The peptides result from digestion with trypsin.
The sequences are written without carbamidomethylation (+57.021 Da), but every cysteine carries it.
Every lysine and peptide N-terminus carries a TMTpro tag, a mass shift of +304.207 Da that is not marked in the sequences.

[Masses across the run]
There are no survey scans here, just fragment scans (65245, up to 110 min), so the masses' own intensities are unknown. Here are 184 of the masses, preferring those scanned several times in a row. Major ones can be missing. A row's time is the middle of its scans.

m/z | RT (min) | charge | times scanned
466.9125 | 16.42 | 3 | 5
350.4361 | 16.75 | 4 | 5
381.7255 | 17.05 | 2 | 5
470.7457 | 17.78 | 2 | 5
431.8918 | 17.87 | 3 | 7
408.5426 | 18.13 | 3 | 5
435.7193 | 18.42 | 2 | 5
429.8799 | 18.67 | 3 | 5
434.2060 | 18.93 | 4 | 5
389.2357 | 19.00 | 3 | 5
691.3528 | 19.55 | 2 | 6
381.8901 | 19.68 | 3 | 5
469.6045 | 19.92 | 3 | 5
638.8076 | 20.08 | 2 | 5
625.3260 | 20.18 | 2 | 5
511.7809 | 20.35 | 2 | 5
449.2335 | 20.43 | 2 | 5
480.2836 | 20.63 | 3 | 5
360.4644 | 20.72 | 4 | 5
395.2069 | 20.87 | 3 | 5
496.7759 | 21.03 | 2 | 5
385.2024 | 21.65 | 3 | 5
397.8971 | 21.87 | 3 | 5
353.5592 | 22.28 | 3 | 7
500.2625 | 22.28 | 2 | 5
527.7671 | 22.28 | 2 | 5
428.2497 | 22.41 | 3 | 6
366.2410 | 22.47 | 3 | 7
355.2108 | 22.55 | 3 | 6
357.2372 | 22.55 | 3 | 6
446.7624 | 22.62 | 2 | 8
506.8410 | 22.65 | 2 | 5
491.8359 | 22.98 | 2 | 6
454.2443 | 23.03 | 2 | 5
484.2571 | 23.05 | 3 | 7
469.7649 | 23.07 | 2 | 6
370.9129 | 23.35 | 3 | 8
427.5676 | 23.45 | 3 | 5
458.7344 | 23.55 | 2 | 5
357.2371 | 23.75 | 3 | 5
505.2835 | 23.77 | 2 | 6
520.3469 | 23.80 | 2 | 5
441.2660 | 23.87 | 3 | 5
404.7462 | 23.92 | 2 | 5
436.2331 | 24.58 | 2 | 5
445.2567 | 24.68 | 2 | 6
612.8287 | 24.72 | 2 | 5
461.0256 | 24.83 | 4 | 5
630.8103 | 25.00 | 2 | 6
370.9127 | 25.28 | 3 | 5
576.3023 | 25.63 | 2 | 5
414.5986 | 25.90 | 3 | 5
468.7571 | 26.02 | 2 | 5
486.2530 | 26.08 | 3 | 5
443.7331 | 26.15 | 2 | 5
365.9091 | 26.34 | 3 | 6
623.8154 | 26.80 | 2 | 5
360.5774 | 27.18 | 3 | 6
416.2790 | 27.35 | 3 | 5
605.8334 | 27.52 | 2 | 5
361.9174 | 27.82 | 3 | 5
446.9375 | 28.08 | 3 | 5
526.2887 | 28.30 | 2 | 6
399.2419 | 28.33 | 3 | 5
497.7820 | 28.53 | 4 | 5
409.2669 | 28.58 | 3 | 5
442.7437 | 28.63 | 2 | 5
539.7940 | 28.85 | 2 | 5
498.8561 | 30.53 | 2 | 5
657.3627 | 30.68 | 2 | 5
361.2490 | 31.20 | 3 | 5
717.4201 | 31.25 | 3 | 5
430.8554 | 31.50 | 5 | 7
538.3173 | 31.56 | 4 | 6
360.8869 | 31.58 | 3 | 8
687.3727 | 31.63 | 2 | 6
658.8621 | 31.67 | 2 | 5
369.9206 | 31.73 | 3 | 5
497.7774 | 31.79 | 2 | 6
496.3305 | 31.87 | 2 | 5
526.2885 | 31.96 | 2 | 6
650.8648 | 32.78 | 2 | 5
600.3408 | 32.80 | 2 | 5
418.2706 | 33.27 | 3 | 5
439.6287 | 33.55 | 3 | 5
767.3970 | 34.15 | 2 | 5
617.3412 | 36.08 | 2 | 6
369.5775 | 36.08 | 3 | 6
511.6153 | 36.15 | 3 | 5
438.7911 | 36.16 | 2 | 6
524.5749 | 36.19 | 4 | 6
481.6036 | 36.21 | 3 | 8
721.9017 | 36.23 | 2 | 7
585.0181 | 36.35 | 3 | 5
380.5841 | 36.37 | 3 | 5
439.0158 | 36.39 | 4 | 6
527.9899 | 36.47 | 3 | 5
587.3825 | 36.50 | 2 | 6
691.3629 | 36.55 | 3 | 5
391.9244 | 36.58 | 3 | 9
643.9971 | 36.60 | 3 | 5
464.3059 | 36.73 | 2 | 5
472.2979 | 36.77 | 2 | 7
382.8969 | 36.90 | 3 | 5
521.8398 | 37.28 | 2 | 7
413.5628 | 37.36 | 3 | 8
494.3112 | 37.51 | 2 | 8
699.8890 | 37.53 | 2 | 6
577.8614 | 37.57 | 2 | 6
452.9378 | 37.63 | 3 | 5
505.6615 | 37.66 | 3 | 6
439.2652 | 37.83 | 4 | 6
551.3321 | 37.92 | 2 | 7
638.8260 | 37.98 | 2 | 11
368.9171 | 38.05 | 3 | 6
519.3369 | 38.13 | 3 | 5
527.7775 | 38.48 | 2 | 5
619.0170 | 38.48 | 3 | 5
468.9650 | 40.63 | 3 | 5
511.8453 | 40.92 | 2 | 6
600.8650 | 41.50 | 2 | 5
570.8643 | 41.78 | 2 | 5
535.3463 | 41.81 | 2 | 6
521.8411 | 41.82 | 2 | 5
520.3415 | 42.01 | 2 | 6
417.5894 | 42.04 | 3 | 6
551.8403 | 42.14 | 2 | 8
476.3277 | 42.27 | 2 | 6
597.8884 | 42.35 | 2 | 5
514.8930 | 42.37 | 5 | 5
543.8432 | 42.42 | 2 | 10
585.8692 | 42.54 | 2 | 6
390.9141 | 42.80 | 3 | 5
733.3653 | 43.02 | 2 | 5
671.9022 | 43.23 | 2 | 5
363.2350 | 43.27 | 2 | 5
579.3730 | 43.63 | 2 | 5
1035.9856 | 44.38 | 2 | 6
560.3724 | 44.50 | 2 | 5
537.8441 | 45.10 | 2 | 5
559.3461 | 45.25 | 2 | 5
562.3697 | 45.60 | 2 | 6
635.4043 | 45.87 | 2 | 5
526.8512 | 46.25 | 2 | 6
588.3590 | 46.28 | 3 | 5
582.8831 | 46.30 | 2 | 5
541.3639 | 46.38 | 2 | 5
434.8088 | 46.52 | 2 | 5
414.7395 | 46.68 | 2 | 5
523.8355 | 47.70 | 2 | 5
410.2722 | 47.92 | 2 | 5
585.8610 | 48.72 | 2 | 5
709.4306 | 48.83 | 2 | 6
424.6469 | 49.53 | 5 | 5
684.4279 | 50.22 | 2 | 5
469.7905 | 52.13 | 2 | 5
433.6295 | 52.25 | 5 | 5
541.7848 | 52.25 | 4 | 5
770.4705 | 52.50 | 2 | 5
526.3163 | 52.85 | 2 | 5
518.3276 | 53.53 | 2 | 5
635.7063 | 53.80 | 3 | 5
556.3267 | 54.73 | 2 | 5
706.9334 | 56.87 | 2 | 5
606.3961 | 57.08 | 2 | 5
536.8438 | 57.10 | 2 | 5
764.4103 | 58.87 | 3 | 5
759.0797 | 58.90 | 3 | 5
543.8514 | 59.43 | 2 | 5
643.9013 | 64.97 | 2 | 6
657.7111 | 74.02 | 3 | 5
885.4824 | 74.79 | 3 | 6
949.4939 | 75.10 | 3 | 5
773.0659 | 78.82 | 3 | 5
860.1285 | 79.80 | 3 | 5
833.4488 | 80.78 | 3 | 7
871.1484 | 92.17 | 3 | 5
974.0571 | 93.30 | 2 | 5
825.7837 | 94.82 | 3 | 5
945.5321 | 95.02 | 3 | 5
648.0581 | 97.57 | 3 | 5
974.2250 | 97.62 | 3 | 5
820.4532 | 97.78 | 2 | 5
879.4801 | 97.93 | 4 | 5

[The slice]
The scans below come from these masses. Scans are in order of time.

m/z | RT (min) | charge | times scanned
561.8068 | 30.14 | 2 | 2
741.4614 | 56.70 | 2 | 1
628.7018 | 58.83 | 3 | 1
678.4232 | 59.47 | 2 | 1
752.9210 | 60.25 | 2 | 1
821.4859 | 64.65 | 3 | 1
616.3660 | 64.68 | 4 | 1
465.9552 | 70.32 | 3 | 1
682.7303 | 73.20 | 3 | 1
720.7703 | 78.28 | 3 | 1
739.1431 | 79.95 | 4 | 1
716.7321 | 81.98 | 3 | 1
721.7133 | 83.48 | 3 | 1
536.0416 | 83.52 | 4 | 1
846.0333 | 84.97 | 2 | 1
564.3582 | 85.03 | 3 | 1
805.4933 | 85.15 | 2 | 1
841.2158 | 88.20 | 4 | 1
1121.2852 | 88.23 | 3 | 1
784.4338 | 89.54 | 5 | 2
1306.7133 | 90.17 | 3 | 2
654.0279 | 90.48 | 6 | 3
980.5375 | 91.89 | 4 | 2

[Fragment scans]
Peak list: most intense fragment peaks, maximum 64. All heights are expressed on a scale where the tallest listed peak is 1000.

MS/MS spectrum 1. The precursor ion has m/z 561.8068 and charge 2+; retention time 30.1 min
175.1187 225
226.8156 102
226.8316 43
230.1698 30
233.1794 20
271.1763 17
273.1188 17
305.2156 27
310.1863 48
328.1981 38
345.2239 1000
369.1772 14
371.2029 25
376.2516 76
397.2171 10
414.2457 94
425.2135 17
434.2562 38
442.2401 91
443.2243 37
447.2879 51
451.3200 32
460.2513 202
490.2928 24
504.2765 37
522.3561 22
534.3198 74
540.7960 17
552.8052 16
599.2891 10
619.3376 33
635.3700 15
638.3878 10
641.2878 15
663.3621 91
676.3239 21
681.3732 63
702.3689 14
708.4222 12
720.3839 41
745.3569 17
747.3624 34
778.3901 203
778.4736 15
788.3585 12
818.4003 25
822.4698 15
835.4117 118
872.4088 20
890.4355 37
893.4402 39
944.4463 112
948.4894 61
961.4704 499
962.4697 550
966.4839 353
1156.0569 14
Ions assigned: 175.1187 (y1 +R), 345.2239 (y3 +GI), 460.2513 (y4 +N(deam)), 676.3239 (y6 +SE), 747.3624 (y7 +A), 376.2516 (b1 +A), 447.2879 (b2 +A), 534.3198 (b3 +S), 663.3621 (b4 +E), 778.3901 (b5 +N(deam)), 835.4117 (b6 +G), 948.4894 (b7 +I), 271.1763 (y2-NH3), 328.1981 (y3-NH3), 442.2401 (y4-H2O), 443.2243 (y4-NH3), 635.3700 (a4), 552.8052 (precursor-H2O^2+), 305.2156 (tag ion)
Match: AASEN(deam)GIR
Estimated confidence: high

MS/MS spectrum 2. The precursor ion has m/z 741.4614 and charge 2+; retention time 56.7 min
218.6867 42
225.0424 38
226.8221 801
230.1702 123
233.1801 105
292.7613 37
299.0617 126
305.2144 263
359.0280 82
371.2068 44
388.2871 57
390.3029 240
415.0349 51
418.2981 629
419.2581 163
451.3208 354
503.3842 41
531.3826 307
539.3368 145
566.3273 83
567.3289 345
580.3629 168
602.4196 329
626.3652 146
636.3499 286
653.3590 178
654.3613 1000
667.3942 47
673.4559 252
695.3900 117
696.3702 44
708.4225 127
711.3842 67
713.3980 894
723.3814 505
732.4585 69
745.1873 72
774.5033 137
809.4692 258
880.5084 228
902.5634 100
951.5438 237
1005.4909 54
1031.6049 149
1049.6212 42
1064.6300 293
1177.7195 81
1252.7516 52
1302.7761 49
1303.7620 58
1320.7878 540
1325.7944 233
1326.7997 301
Ions assigned: 451.3208 (y1 +K), 580.3629 (y2 +E), 708.4225 (y3 +Q), 809.4692 (y4 +T), 880.5084 (y5 +A), 951.5438 (y6 +A), 1064.6300 (y7 +I), 418.2981 (b1 +I), 531.3826 (b2 +I), 602.4196 (b3 +A), 673.4559 (b4 +A), 774.5033 (b5 +T), 902.5634 (b6 +Q), 1031.6049 (b7 +E), 390.3029 (a1), 503.3842 (a2), 732.4585 (precursor-H2O^2+), 305.2144 (tag ion)
Match: IIAATQEK
Estimated confidence: high

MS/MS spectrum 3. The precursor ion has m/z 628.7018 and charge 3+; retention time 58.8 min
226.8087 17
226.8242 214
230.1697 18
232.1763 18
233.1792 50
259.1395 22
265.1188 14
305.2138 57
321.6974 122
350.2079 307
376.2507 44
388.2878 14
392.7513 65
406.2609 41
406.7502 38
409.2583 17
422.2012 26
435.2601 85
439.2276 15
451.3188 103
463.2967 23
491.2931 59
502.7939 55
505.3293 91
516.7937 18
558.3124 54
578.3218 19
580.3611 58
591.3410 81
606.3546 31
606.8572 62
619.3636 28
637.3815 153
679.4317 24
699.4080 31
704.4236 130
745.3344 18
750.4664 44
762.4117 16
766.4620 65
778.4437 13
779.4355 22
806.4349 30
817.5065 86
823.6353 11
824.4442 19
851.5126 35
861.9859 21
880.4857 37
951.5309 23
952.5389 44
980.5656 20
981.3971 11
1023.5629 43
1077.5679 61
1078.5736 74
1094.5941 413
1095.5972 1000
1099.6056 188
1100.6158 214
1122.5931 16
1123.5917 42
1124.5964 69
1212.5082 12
Ions assigned: 451.3188 (y1 +K), 580.3611 (y2 +E), 637.3815 (y3 +G), 750.4664 (y4 +L), 851.5126 (y5 +T), 406.2609 (b1 +T), 505.3293 (b2 +V), 321.6974 (b3^2+ +H), 699.4080 (b4 +G), 350.2079 (b4^2+), 406.7502 (b5^2+ +I), 435.2601 (b6^2+ +G), 516.7937 (b7^2+ +Y), 558.3124 (b8-H2O^2+), 305.2138 (tag ion)
Match: TVHGIGYTLGEK as its M+1 isotope
Estimated confidence: high

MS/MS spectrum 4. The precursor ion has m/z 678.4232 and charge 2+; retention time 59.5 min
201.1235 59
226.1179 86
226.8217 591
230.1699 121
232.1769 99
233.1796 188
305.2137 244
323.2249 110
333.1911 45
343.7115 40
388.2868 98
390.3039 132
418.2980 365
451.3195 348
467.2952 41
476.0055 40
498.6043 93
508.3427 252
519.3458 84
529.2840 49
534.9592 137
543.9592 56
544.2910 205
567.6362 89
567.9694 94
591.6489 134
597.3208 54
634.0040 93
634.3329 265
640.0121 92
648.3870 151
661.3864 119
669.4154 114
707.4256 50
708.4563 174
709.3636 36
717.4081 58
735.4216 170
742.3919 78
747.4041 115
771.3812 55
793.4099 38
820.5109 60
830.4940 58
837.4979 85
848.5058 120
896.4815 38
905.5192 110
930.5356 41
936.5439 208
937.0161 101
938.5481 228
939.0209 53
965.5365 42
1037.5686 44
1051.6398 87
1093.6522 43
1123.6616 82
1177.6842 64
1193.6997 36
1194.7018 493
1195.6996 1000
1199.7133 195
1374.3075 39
Ions assigned: 451.3195 (y1 +K), 508.3427 (y2 +G), 708.4563 (y4 +SL), 837.4979 (y5 +E), 938.5481 (y6 +T), 418.2980 (b1 +L), 519.3458 (b2 +T), 648.3870 (b3 +E), 735.4216 (b4 +S), 848.5058 (b5 +L), 905.5192 (b6 +G), 717.4081 (b4-H2O), 830.4940 (b5-H2O), 390.3039 (a1), 707.4256 (a4), 820.5109 (a5), 669.4154 (precursor-H2O^2+), 305.2137 (tag ion)
Match: LTESLGK
Estimated confidence: high

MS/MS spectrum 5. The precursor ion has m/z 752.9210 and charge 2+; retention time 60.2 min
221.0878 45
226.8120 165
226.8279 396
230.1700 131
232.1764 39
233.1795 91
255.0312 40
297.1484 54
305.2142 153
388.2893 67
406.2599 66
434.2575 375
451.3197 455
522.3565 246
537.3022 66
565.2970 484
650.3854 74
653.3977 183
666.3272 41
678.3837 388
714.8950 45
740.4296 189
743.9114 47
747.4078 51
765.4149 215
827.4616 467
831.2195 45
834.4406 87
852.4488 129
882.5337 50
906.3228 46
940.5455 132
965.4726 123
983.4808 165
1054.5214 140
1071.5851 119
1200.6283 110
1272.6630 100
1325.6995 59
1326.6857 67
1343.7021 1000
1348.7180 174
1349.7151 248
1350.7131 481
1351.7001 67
Ions assigned: 451.3197 (y1 +K), 522.3565 (y2 +A), 653.3977 (y3 +M), 740.4296 (y4 +S), 827.4616 (y5 +S), 940.5455 (y6 +I), 1071.5851 (y7 +M), 434.2575 (b1 +E), 565.2970 (b2 +M), 678.3837 (b3 +I), 765.4149 (b4 +S), 852.4488 (b5 +S), 983.4808 (b6 +M), 1054.5214 (b7 +A), 747.4078 (b4-H2O), 834.4406 (b5-H2O), 965.4726 (b6-H2O), 406.2599 (a1), 537.3022 (a2), 650.3854 (a3), 743.9114 (precursor-H2O^2+), 305.2142 (tag ion)
Match: EMISSMAK
Estimated confidence: high

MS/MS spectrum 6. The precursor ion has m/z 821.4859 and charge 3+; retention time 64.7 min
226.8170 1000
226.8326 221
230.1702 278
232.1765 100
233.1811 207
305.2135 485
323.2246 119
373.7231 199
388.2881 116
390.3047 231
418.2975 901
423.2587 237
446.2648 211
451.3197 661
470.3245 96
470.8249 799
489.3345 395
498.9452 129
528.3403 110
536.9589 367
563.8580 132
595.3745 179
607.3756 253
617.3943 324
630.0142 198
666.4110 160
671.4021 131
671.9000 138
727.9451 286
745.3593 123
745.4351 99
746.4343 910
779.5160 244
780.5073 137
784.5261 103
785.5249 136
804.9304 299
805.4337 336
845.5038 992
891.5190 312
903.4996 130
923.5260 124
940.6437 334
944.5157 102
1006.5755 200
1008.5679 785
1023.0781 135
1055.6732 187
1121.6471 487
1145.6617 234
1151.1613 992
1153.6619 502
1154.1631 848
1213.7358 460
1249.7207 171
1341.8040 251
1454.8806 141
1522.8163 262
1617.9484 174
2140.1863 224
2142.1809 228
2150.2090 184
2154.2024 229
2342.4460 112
Ions assigned: 451.3197 (y1 +K), 940.6437 (y3 +GK), 470.8249 (y3^2+), 1055.6732 (y4 +D), 528.3403 (y4^2+), 563.8580 (y5^2+ +A), 1213.7358 (y6 +S), 607.3756 (y6^2+), 1341.8040 (y7 +Q), 671.4021 (y7^2+), 1454.8806 (y8 +I), 727.9451 (y8^2+), 1617.9484 (y9 +Y), 923.5260 (y11^2+ +EV), 1023.0781 (y13^2+ +AQ), 418.2975 (b1 +L), 489.3345 (b2 +A), 617.3943 (b3 +Q), 746.4343 (b4 +E), 845.5038 (b5 +V), 1008.5679 (b6 +Y), 1121.6471 (b7 +I), 1249.7207 (b8 +Q), 1522.8163 (b11 +SAD), 1006.5755 (b13^2+ +GK), 390.3047 (a1), 305.2135 (tag ion), 671.9000 (y7^2+ isotope)
Match: LAQEVYIQSADGKK
Estimated confidence: high

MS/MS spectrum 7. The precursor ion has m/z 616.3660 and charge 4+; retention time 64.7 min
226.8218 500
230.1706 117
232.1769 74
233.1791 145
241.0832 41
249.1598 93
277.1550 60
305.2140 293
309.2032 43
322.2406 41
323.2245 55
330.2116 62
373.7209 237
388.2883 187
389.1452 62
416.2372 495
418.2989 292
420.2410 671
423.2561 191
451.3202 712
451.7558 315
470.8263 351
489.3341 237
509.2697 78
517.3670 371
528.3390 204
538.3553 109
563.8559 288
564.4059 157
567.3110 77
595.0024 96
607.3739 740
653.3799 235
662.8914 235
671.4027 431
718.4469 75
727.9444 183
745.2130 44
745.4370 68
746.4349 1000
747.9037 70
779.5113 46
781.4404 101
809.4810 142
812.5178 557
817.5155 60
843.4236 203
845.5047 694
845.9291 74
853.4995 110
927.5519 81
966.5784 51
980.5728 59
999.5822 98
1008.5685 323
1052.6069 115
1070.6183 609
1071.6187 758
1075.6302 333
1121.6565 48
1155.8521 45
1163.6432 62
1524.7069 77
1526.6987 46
The same neutral mass as scan 6, in a different charge state and at about the same time. The peaks in common include scan 6's b7, y1, y3^2+, y4^2+, y5^2+, y6^2+, y7^2+ and y8^2+.
Ions assigned: 451.3202 (y1 +K), 470.8263 (y3^2+ +GK), 528.3390 (y4^2+ +D), 563.8559 (y5^2+ +A), 607.3739 (y6^2+ +S), 671.4027 (y7^2+ +Q), 727.9444 (y8^2+ +I), 809.4810 (y9^2+ +Y), 418.2989 (b1 +L), 489.3341 (b2 +A), 746.4349 (b4 +QE), 845.5047 (b5 +V), 1008.5685 (b6 +Y), 1121.6565 (b7 +I), 662.8914 (y7-NH3^2+), 718.4469 (a4), 817.5155 (a5), 980.5728 (a6), 249.1598 (internal YI-CO), 277.1550 (internal YI), 305.2140 (tag ion)
Match: LAQEVYIQSADGKK
Estimated confidence: high

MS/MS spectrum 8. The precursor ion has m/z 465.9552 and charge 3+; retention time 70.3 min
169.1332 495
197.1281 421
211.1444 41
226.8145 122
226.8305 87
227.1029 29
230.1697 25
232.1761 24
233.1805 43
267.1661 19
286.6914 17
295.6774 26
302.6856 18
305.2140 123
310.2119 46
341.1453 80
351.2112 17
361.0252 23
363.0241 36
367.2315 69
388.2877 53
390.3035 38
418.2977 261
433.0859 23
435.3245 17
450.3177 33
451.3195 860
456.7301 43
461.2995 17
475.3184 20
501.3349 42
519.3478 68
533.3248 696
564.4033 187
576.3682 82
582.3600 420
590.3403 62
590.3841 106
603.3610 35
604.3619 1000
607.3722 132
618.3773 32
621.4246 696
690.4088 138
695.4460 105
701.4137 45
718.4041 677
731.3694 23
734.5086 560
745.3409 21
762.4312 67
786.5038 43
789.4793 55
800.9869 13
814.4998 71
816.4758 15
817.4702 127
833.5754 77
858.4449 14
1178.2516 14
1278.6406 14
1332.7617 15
Ions assigned: 451.3195 (y1 +K), 582.3600 (y2 +M), 695.4460 (y3 +L), 418.2977 (b1 +L), 533.3248 (b2 +D), 604.3619 (b3 +A), 701.4137 (b4 +P), 814.4998 (b5 +L), 390.3035 (a1), 576.3682 (a3), 786.5038 (a5), 211.1444 (internal PL), 305.2140 (tag ion)
Match: LDAPLMK
Estimated confidence: high

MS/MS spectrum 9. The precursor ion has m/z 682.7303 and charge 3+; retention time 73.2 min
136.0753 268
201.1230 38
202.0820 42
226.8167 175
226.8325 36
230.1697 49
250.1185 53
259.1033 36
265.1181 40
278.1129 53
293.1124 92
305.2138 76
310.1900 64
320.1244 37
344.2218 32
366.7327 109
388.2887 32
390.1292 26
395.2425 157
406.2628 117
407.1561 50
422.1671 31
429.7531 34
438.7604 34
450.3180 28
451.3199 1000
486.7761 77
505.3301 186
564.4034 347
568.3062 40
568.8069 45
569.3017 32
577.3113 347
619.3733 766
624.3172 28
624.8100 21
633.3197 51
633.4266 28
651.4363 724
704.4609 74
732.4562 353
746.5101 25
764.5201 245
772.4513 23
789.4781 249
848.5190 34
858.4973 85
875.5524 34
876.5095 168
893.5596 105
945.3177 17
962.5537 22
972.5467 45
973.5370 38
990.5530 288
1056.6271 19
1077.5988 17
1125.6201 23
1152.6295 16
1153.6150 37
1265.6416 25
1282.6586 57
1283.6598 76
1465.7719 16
Ions assigned: 451.3199 (y1 +K), 564.4034 (y2 +I), 651.4363 (y3 +S), 764.5201 (y4 +I), 893.5596 (y5 +E), 1056.6271 (y6 +Y), 406.2628 (b1 +T), 505.3301 (b2 +V), 619.3733 (b3 +N), 732.4562 (b4 +I), 789.4781 (b5 +G), 876.5095 (b6 +S), 990.5530 (b7 +N), 1153.6150 (b8 +Y), 1282.6586 (b9 +E), 633.4266 (y3-H2O), 746.5101 (y4-H2O), 875.5524 (y5-H2O), 772.4513 (b5-NH3), 858.4973 (b6-H2O), 972.5467 (b7-H2O), 1265.6416 (b9-NH3), 704.4609 (a4), 848.5190 (a6), 962.5537 (a7), 1125.6201 (a8), 201.1230 (internal IS), 202.0820 (internal SN), 250.1185 (internal NY-CO), 259.1033 (internal GSN), 265.1181 (internal YE-CO), 278.1129 (internal NY), 293.1124 (internal YE), 407.1561 (internal NYE), 422.1671 (internal GSNY), 136.0753 (immonium Y), 305.2138 (tag ion), 1283.6598 (b9 isotope)
Match: TVNIGSNYEISIK
Estimated confidence: high

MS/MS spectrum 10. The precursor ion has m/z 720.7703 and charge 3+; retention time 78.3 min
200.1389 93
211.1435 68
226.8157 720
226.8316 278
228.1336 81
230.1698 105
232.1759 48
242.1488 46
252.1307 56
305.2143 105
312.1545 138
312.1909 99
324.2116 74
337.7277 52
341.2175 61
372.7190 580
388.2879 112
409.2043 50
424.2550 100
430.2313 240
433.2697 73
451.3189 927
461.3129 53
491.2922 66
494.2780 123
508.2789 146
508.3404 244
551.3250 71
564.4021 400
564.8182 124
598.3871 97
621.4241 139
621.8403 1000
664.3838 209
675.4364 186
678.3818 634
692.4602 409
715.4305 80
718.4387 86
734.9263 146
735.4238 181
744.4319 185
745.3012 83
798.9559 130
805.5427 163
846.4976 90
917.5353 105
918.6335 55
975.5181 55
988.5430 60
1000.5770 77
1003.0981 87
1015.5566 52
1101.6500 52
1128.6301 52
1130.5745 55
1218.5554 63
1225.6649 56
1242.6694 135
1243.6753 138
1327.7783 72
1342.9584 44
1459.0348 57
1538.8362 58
Ions assigned: 451.3189 (y1 +K), 564.4021 (y2 +I), 692.4602 (y3 +Q), 805.5427 (y4 +I), 918.6335 (y5 +L), 461.3129 (b1 +R), 744.4319 (b4 +PAN(deam)), 372.7190 (b4^2+), 430.2313 (b5^2+ +D), 1015.5566 (b7 +GV), 508.2789 (b7^2+), 1128.6301 (b8 +I), 564.8182 (b8^2+), 1242.6694 (b9 +N), 621.8403 (b9^2+), 678.3818 (b10^2+ +L), 734.9263 (b11^2+ +I), 798.9559 (b12^2+ +Q), 675.4364 (y3-NH3), 846.4976 (b13-H2O^2+), 200.1389 (internal IN-CO), 228.1336 (internal IN), 242.1488 (internal IQ), 341.2175 (internal INL), 305.2143 (tag ion), 735.4238 (b11^2+ isotope), 1243.6753 (b9 isotope)
Match: RPAN(deam)DGVINLIQIK
Estimated confidence: high

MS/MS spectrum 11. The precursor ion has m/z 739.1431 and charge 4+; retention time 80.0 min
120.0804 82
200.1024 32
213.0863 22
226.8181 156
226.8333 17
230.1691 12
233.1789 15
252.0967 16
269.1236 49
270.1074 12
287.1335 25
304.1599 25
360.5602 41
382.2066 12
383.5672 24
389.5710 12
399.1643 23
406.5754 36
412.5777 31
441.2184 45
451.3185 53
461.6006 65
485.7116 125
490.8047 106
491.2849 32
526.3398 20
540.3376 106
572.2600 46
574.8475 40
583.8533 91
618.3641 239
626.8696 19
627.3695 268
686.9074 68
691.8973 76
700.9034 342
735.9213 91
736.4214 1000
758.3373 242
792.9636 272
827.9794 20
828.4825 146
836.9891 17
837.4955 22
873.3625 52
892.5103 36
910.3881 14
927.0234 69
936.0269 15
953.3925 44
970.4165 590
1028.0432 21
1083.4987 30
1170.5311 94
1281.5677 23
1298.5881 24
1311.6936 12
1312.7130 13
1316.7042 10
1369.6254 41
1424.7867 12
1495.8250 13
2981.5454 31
Ions assigned: 304.1599 (y2 +ER), 441.2184 (y3 +H), 572.2600 (y4 +M), 758.3373 (y5 +W), 873.3625 (y6 +D), 970.4165 (y7 +P), 485.7116 (y7^2+), 1083.4987 (y8 +I), 1170.5311 (y9 +S), 1298.5881 (y10 +Q), 1369.6254 (y11 +A), 490.8047 (b3^2+ +EKN), 540.3376 (b4^2+ +V), 583.8533 (b5^2+ +S), 627.3695 (b6^2+ +S), 700.9034 (b7^2+ +F), 736.4214 (b8^2+ +A), 792.9636 (b9^2+ +I), 828.4825 (b10^2+ +A), 892.5103 (b11^2+ +Q), 936.0269 (b12^2+ +S), 287.1335 (y2-NH3), 953.3925 (y7-NH3), 1281.5677 (y10-NH3), 574.8475 (b5-H2O^2+), 618.3641 (b6-H2O^2+), 691.8973 (b7-H2O^2+), 927.0234 (b12-H2O^2+), 200.1024 (internal AQ), 213.0863 (internal PD), 399.1643 (internal PDW), 120.0804 (immonium F)
Match: EKNVSSFAIAQSIPDWMHER
Estimated confidence: high

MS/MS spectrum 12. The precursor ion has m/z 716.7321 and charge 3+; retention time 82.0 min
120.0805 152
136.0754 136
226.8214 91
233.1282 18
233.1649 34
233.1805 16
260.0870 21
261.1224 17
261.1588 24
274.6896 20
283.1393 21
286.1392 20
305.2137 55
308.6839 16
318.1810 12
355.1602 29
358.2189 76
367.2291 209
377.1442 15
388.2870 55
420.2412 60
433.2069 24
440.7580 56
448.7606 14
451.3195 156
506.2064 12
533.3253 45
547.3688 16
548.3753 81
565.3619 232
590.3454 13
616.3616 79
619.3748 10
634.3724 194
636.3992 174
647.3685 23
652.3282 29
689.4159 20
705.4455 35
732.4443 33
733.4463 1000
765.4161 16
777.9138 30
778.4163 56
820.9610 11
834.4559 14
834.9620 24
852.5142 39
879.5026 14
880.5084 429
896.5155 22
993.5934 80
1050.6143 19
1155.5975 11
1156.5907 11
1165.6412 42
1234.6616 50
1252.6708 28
Ions assigned: 451.3195 (y1 +K), 565.3619 (y2 +N), 636.3992 (y3 +A), 367.2291 (y4^2+ +P), 896.5155 (y5 +Y), 448.7606 (y5^2+), 1155.5975 (y8 +GDS), 420.2412 (b1 +D), 533.3253 (b2 +L), 634.3724 (b3 +T), 733.4463 (b4 +V), 880.5084 (b5 +F), 993.5934 (b6 +I), 1050.6143 (b7 +G), 1165.6412 (b8 +D), 1252.6708 (b9 +S), 619.3748 (y3-NH3), 616.3616 (b3-H2O), 1234.6616 (b9-H2O), 705.4455 (a4), 852.5142 (a5), 233.1282 (internal YP-CO), 233.1649 (internal FI-CO), 260.0870 (internal GDS), 261.1224 (internal YP), 261.1588 (internal FI), 283.1393 (internal PAN), 286.1392 (internal IGD), 318.1810 (internal FIG), 433.2069 (internal FIGD), 120.0805 (immonium F), 136.0754 (immonium Y), 305.2137 (tag ion), 1156.5907 (y8 isotope)
Match: DLTVFIGDSYPANK
Estimated confidence: high

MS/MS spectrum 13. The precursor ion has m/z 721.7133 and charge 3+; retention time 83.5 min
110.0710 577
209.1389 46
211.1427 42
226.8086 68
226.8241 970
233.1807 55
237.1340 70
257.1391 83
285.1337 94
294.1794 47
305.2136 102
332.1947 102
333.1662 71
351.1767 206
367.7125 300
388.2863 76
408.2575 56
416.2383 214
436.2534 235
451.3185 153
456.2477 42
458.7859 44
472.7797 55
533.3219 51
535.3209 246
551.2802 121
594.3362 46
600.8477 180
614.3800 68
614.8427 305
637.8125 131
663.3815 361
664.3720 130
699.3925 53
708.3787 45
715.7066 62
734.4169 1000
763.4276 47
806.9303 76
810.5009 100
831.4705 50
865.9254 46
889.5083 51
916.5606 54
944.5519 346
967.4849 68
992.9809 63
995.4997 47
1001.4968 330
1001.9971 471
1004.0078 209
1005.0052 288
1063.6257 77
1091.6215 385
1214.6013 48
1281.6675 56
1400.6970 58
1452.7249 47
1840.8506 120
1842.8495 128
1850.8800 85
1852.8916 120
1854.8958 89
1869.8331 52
Ions assigned: 451.3185 (y1 +K), 889.5083 (y5), 1214.6013 (y8 +STD(na)), 1400.6970 (y10 +SV), 806.9303 (y12^2+ +LV), 436.2534 (b1 +M), 551.2802 (b2 +D), 763.4276 (b4 +LV), 408.2575 (a1), 715.7066 (precursor-H2O^3+), 305.2136 (tag ion)
Match: MDLVSVSTDYAGFK with a sodium ion in place of a proton (+21.982 Da) (unlocalised)
Estimated confidence: low

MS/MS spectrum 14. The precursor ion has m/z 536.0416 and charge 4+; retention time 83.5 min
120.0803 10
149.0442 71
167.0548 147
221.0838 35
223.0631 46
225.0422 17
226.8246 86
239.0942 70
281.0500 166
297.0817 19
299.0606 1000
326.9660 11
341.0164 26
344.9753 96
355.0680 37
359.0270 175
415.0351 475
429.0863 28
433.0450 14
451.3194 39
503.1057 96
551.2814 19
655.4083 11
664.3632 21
Ions assigned: 451.3194 (y1 +K), 655.4083 (y3 +GF), 551.2814 (b2 +MD), 664.3632 (b3 +L), 120.0803 (immonium F)
Match: MDLVSVSTDYAGFK
Estimated confidence: fairly high

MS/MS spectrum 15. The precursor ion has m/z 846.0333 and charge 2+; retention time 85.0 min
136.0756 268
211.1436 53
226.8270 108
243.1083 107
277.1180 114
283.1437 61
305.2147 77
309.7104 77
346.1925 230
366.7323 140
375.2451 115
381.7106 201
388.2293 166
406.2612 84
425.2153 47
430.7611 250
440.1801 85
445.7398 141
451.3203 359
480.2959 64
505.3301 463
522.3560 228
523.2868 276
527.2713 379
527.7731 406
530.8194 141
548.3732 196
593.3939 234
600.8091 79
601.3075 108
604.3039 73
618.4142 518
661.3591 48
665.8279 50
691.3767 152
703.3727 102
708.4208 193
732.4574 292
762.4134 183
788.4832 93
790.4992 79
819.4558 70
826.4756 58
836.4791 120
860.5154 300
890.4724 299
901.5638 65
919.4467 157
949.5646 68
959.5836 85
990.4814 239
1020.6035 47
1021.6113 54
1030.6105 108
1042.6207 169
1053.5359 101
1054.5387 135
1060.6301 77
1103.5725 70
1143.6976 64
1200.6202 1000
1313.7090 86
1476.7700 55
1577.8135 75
Ions assigned: 451.3203 (y1 +K), 548.3732 (y2 +P), 790.4992 (y4 +EL), 788.4832 (b4), 901.5638 (b5 +I), 1030.6105 (b6 +E), 1143.6976 (b7 +L), 305.2147 (tag ion)
Match: LELQIELPK
Estimated confidence: fairly high
Likely interfering peptide: TVINQVTYLPIASEVTDVNR, 3+, precursor 846.14. Ions: 388.2293 (y3), 505.3301 (b2), 604.3039 (y5), 618.4142 (b3), 703.3727 (y6), 732.4574 (b4), 860.5154 (b5), 919.4467 (y8), 959.5836 (b6), 990.4814 (y9), 1060.6301 (b7), 1103.5725 (y10), 1200.6202 (y11), 1313.7090 (y12), 1476.7700 (y13), 1577.8135 (y14)

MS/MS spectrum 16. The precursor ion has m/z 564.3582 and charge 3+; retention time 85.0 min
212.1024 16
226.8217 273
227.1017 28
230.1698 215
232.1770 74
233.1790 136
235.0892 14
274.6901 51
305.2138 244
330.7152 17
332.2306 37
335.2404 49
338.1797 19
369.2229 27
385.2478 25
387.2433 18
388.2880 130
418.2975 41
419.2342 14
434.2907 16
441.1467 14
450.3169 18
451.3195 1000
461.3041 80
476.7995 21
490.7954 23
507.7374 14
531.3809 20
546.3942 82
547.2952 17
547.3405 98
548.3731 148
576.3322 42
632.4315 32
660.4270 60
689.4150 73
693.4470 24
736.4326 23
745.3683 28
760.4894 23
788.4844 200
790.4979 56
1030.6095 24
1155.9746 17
Same neutral mass as scan 15, at another charge and at about the same time. Recurring here: that scan's b4, b6, y1, y2 and y4.
Ions assigned: 451.3195 (y1 +K), 548.3731 (y2 +P), 274.6901 (y2^2+), 790.4979 (y4 +EL), 418.2975 (b1 +L), 547.3405 (b2 +E), 660.4270 (b3 +L), 788.4844 (b4 +Q), 1030.6095 (b6 +IE), 434.2907 (y1-NH3), 387.2433 (y4-NH3^2+), 632.4315 (a3), 760.4894 (a4), 305.2138 (tag ion)
Match: LELQIELPK
Estimated confidence: high

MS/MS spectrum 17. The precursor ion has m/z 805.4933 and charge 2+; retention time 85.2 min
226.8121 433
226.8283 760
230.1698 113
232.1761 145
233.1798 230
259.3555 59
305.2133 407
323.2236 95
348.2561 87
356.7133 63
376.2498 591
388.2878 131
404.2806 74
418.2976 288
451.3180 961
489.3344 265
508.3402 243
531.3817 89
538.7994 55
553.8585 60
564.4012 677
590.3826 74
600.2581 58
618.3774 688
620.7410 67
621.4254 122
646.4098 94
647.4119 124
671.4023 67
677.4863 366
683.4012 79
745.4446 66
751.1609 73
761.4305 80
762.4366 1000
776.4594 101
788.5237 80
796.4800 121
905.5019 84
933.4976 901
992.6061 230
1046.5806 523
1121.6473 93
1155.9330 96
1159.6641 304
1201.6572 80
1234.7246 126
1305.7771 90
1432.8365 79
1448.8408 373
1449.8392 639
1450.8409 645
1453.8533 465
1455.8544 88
Ions assigned: 451.3180 (y1 +K), 564.4012 (y2 +L), 677.4863 (y3 +I), 992.6061 (y5 +WE), 1121.6473 (y6 +E), 1234.7246 (y7 +L), 376.2498 (b1 +A), 489.3344 (b2 +L), 618.3774 (b3 +E), 933.4976 (b5 +WE), 1046.5806 (b6 +I), 1159.6641 (b7 +L), 788.5237 (y4-H2O), 348.2561 (a1), 590.3826 (a3), 905.5019 (a5), 796.4800 (precursor-H2O^2+), 305.2133 (tag ion)
Match: ALEWEILK
Estimated confidence: high

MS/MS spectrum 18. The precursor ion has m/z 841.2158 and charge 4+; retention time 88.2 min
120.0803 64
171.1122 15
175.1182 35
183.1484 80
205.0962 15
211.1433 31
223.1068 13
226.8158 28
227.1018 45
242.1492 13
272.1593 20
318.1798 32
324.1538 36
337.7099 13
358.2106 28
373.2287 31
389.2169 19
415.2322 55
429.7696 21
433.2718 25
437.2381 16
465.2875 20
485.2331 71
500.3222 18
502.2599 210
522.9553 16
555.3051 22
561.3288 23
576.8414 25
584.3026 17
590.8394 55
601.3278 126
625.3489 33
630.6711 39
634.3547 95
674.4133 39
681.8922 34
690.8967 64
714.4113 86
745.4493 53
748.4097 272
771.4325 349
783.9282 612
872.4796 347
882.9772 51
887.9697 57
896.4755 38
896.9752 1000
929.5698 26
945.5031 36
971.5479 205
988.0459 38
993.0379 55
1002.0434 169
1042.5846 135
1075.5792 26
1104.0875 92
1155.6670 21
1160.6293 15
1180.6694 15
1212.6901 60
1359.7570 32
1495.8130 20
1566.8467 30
Ions assigned: 175.1182 (y1 +R), 502.2599 (y4 +PTE), 601.3278 (y5 +V), 714.4113 (y6 +I), 771.4325 (y7 +G), 872.4796 (y8 +T), 971.5479 (y9 +V), 1042.5846 (y10 +A), 1155.6670 (y11 +L), 1212.6901 (y12 +G), 1359.7570 (y13 +F), 433.2718 (b1 +Q), 561.3288 (b3 +AG), 674.4133 (b4 +I), 745.4493 (b5 +A), 929.5698 (b7 +LA), 1180.6694 (b10 +GGH), 590.8394 (b10^2+), 634.3547 (b11^2+ +S), 690.8967 (b12^2+ +I), 1495.8130 (b13 +D), 748.4097 (b13^2+), 1566.8467 (b14 +A), 783.9282 (b14^2+), 896.9752 (b16^2+ +PE), 945.5031 (b17^2+ +P), 1002.0434 (b18^2+ +I), 1075.5792 (b19^2+ +F), 1104.0875 (b20^2+ +G), 1160.6293 (b21^2+ +L), 485.2331 (y4-NH3), 584.3026 (y5-NH3), 625.3489 (b11-H2O^2+), 681.8922 (b12-H2O^2+), 887.9697 (b16-H2O^2+), 993.0379 (b18-H2O^2+), 171.1122 (internal GI), 183.1484 (internal PI-CO), 205.0962 (internal FG), 211.1433 (internal PI), 227.1018 (internal PE), 242.1492 (internal AGI), 272.1593 (internal AVT), 318.1798 (internal IFG), 324.1538 (internal PEP), 358.2106 (internal PIF), 389.2169 (internal FGLA), 415.2322 (internal PIFG), 437.2381 (internal PEPI), 120.0803 (immonium F)
Match: QAGIALAGGHSIDAPEPIFGLAVTGIVPTER
Estimated confidence: high

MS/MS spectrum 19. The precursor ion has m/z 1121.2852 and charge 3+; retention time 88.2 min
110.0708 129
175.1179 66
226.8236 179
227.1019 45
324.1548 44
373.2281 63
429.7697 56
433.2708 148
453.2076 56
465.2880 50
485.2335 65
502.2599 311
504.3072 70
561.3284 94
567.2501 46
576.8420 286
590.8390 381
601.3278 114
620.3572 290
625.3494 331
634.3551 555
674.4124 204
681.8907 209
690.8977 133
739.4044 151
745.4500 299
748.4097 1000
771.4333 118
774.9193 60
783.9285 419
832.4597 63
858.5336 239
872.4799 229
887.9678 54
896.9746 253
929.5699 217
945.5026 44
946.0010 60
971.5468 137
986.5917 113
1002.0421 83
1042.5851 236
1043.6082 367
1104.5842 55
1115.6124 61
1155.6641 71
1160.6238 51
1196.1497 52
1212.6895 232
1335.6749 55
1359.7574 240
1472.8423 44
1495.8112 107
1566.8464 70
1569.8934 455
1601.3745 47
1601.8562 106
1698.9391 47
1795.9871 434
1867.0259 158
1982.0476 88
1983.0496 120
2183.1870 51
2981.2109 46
The same neutral mass as scan 18, at another charge and at about the same time. Shared peaks include that scan's y5, y7, y8, y9, y10, y11, y12 and y13.
Ions assigned: 175.1179 (y1 +R), 502.2599 (y4 +PTE), 601.3278 (y5 +V), 771.4333 (y7 +GI), 872.4799 (y8 +T), 971.5468 (y9 +V), 1042.5851 (y10 +A), 1155.6641 (y11 +L), 1212.6895 (y12 +G), 1359.7574 (y13 +F), 1472.8423 (y14 +I), 1569.8934 (y15 +P), 1698.9391 (y16 +E), 1795.9871 (y17 +P), 1867.0259 (y18 +A), 1982.0476 (y19 +D), 433.2708 (b1 +Q), 504.3072 (b2 +A), 561.3284 (b3 +G), 674.4124 (b4 +I), 745.4500 (b5 +A), 858.5336 (b6 +L), 929.5699 (b7 +A), 986.5917 (b8 +G), 1043.6082 (b9 +G), 590.8390 (b10^2+ +H), 634.3551 (b11^2+ +S), 690.8977 (b12^2+ +I), 1495.8112 (b13 +D), 748.4097 (b13^2+), 1566.8464 (b14 +A), 783.9285 (b14^2+), 832.4597 (b15^2+ +P), 896.9746 (b16^2+ +E), 945.5026 (b17^2+ +P), 1002.0421 (b18^2+ +I), 1160.6238 (b21^2+ +FGL), 1196.1497 (b22^2+ +A), 485.2335 (y4-NH3), 625.3494 (b11-H2O^2+), 681.8907 (b12-H2O^2+), 739.4044 (b13-H2O^2+), 774.9193 (b14-H2O^2+), 887.9678 (b16-H2O^2+), 1115.6124 (precursor-NH3^3+), 227.1019 (internal PE), 324.1548 (internal PEP), 453.2076 (internal HSID), 110.0708 (immonium H), 946.0010 (b17^2+ isotope), 1983.0496 (y19 isotope)
Match: QAGIALAGGHSIDAPEPIFGLAVTGIVPTER
Estimated confidence: high

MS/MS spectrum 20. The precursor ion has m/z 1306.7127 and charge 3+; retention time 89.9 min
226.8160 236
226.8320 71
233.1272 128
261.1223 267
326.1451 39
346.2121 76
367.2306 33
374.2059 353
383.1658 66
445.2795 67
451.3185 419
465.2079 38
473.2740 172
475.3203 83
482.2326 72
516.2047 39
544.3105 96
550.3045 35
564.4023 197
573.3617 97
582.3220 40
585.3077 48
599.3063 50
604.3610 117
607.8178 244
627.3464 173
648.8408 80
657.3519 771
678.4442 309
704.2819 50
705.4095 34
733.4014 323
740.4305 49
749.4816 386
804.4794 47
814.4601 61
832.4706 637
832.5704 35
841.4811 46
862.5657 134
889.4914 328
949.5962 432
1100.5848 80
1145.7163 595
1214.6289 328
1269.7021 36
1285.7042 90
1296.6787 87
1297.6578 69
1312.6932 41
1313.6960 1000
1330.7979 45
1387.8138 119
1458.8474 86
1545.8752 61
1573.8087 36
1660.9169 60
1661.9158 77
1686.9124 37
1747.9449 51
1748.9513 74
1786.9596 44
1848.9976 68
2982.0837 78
Ions assigned: 451.3185 (y1 +K), 564.4023 (y2 +L), 678.4442 (y3 +N), 749.4816 (y4 +A), 862.5657 (y5 +L), 949.5962 (y6 +S), 1145.7163 (y8 +PV), 573.3617 (y8^2+), 1330.7979 (y10 +GQ), 1387.8138 (y11 +G), 1458.8474 (y12 +A), 1545.8752 (y13 +S), 475.3203 (b2 +GI), 604.3610 (b3 +E), 733.4014 (b4 +E), 832.4706 (b5 +V), 889.4914 (b6 +G), 1100.5848 (b8 +PN), 1214.6289 (b9 +N), 1313.6960 (b10 +V), 1573.8087 (b12 +PY), 814.4601 (b5-H2O), 1296.6787 (b10-NH3), 705.4095 (a4), 804.4794 (a5), 1285.7042 (a10), 233.1272 (internal PY-CO), 261.1223 (internal PY), 326.1451 (internal PNN), 374.2059 (internal PYI), 383.1658 (internal GPNN), 473.2740 (internal VPYI), 544.3105 (internal PYIVA), 582.3220 (internal PVSLAN)
Match: GIEEVGPNNVPYIVATITSNSAGGQPVSLANLK
Estimated confidence: fairly high

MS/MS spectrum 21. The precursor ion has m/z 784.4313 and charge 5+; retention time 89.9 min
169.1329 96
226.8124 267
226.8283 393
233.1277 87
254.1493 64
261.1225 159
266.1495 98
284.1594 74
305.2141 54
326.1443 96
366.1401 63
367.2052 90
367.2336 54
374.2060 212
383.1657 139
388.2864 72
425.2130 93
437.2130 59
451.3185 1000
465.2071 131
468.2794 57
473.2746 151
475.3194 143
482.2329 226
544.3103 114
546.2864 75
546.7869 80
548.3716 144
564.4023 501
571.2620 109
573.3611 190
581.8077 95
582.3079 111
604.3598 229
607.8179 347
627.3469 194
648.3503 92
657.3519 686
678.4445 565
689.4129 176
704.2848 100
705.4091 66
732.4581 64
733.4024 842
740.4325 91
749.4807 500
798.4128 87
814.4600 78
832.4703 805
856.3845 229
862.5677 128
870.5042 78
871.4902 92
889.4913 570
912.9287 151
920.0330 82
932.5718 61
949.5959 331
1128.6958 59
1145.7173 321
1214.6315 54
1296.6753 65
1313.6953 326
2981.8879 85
The same neutral mass as scan 20, in a different charge state and at about the same time. Recurring here: that scan's y1, y2, y3, y4, y5, y6, y8 and y8^2+.
Ions assigned: 451.3185 (y1 +K), 564.4023 (y2 +L), 678.4445 (y3 +N), 749.4807 (y4 +A), 862.5677 (y5 +L), 949.5959 (y6 +S), 1145.7173 (y8 +PV), 573.3611 (y8^2+), 475.3194 (b2 +GI), 604.3598 (b3 +E), 733.4024 (b4 +E), 832.4703 (b5 +V), 889.4913 (b6 +G), 1214.6315 (b9 +PNN), 1313.6953 (b10 +V), 732.4581 (y4-NH3), 932.5718 (y6-NH3), 1128.6958 (y8-NH3), 814.4600 (b5-H2O), 1296.6753 (b10-NH3), 705.4091 (a4), 233.1277 (internal PY-CO), 254.1493 (internal VGP), 261.1225 (internal PY), 266.1495 (internal PVS-H2O), 284.1594 (internal PVS), 326.1443 (internal PNN), 374.2060 (internal PYI), 383.1657 (internal GPNN), 425.2130 (internal PNNV), 468.2794 (internal PVSLA), 473.2746 (internal VPYI), 544.3103 (internal PYIVA), 305.2141 (tag ion)
Match: GIEEVGPNNVPYIVATITSNSAGGQPVSLANLK
Estimated confidence: fairly high

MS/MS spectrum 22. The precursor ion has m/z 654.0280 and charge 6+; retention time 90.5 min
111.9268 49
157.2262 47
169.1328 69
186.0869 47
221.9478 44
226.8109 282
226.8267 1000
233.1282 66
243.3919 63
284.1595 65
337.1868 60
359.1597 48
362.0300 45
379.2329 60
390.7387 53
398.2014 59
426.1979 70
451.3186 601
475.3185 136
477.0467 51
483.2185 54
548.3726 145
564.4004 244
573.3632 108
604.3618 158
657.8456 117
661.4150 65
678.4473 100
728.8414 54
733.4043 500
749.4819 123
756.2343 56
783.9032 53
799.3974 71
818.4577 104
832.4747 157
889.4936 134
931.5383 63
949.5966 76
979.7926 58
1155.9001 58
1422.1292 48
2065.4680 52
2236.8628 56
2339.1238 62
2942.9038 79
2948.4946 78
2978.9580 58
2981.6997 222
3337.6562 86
Ions assigned: 451.3186 (y1 +K), 564.4004 (y2 +L), 678.4473 (y3 +N), 749.4819 (y4 +A), 949.5966 (y6 +SL), 573.3632 (y8^2+ +PV), 475.3185 (b2 +GI), 604.3618 (b3 +E), 733.4043 (b4 +E), 832.4747 (b5 +V), 889.4936 (b6 +G), 661.4150 (y3-NH3), 186.0869 (internal AGG), 284.1595 (internal PVS), 426.1979 (internal PNN(deam)V)
Match: GIEEVGPNN(deam)VPYIVATITSNSAGGQPVSLANLK
Estimated confidence: low
Lower-ranked matches: GIEEVGPN(deam)NVPYIVATITSNSAGGQPVSLANLK (low)

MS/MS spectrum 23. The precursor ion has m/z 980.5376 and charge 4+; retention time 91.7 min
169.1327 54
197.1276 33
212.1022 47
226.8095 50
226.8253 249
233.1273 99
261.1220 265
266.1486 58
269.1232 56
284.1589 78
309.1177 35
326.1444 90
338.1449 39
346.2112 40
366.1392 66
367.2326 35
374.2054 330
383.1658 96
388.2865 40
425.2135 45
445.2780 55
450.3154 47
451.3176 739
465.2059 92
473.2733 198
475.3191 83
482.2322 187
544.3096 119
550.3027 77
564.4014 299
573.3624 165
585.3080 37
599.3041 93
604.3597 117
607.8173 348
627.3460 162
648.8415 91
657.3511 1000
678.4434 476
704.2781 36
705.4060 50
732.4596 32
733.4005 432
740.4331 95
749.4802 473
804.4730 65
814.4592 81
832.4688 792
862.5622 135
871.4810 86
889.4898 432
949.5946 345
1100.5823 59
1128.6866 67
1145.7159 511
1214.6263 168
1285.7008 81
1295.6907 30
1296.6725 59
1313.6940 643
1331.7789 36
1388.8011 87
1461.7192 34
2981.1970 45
Compared with scan 21, the neutral mass is about 1.00 Da heavier. The peaks in common include that scan's y1, y2, y3, y4, y5, y6, y8 and y8^2+.
Ions assigned: 451.3176 (y1 +K), 564.4014 (y2 +L), 678.4434 (y3 +N), 749.4802 (y4 +A), 862.5622 (y5 +L), 949.5946 (y6 +S), 1145.7159 (y8 +PV), 573.3624 (y8^2+), 1331.7789 (y10 +GQ(deam)), 1388.8011 (y11 +G), 475.3191 (b2 +GI), 604.3597 (b3 +E), 733.4005 (b4 +E), 832.4688 (b5 +V), 889.4898 (b6 +G), 1100.5823 (b8 +PN), 1214.6263 (b9 +N), 1313.6940 (b10 +V), 732.4596 (y4-NH3), 1128.6866 (y8-NH3), 814.4592 (b5-H2O), 871.4810 (b6-H2O), 1295.6907 (b10-H2O), 1296.6725 (b10-NH3), 705.4060 (a4), 804.4730 (a5), 1285.7008 (a10), 169.1327 (internal VP-CO), 197.1276 (internal VP), 212.1022 (internal PN), 233.1273 (internal PY-CO), 261.1220 (internal PY), 266.1486 (internal PVS-H2O), 269.1232 (internal GPN), 284.1589 (internal PVS), 326.1444 (internal PNN), 374.2054 (internal PYI), 383.1658 (internal GPNN), 425.2135 (internal PNNV), 473.2733 (internal VPYI), 544.3096 (internal PYIVA)
Match: GIEEVGPNNVPYIVATITSNSAGGQ(deam)PVSLANLK
Estimated confidence: fairly high

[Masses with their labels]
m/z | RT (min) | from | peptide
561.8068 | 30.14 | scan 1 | AASEN(deam)GIR
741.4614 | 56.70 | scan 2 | IIAATQEK
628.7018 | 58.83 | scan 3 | TVHGIGYTLGEK as its M+1 isotope
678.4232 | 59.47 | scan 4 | LTESLGK
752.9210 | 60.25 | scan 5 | EMISSMAK
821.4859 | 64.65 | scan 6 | LAQEVYIQSADGKK
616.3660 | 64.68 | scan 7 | LAQEVYIQSADGKK
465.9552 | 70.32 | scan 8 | LDAPLMK
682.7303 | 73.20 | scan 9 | TVNIGSNYEISIK
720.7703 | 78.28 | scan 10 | RPAN(deam)DGVINLIQIK
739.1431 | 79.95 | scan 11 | EKNVSSFAIAQSIPDWMHER
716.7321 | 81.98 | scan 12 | DLTVFIGDSYPANK
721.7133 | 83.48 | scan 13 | MDLVSVSTDYAGFK, carrying a sodium ion in place of a proton (+21.982 Da) at an undetermined site (only a guess)
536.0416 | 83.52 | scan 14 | MDLVSVSTDYAGFK
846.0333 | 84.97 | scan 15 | LELQIELPK
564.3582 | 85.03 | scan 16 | LELQIELPK
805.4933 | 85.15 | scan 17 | ALEWEILK
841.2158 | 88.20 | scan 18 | QAGIALAGGHSIDAPEPIFGLAVTGIVPTER
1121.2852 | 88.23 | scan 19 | QAGIALAGGHSIDAPEPIFGLAVTGIVPTER
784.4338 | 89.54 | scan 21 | GIEEVGPNNVPYIVATITSNSAGGQPVSLANLK
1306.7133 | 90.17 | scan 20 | GIEEVGPNNVPYIVATITSNSAGGQPVSLANLK
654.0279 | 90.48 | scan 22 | GIEEVGPNN(deam)VPYIVATITSNSAGGQPVSLANLK (uncertain)
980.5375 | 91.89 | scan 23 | GIEEVGPNNVPYIVATITSNSAGGQ(deam)PVSLANLK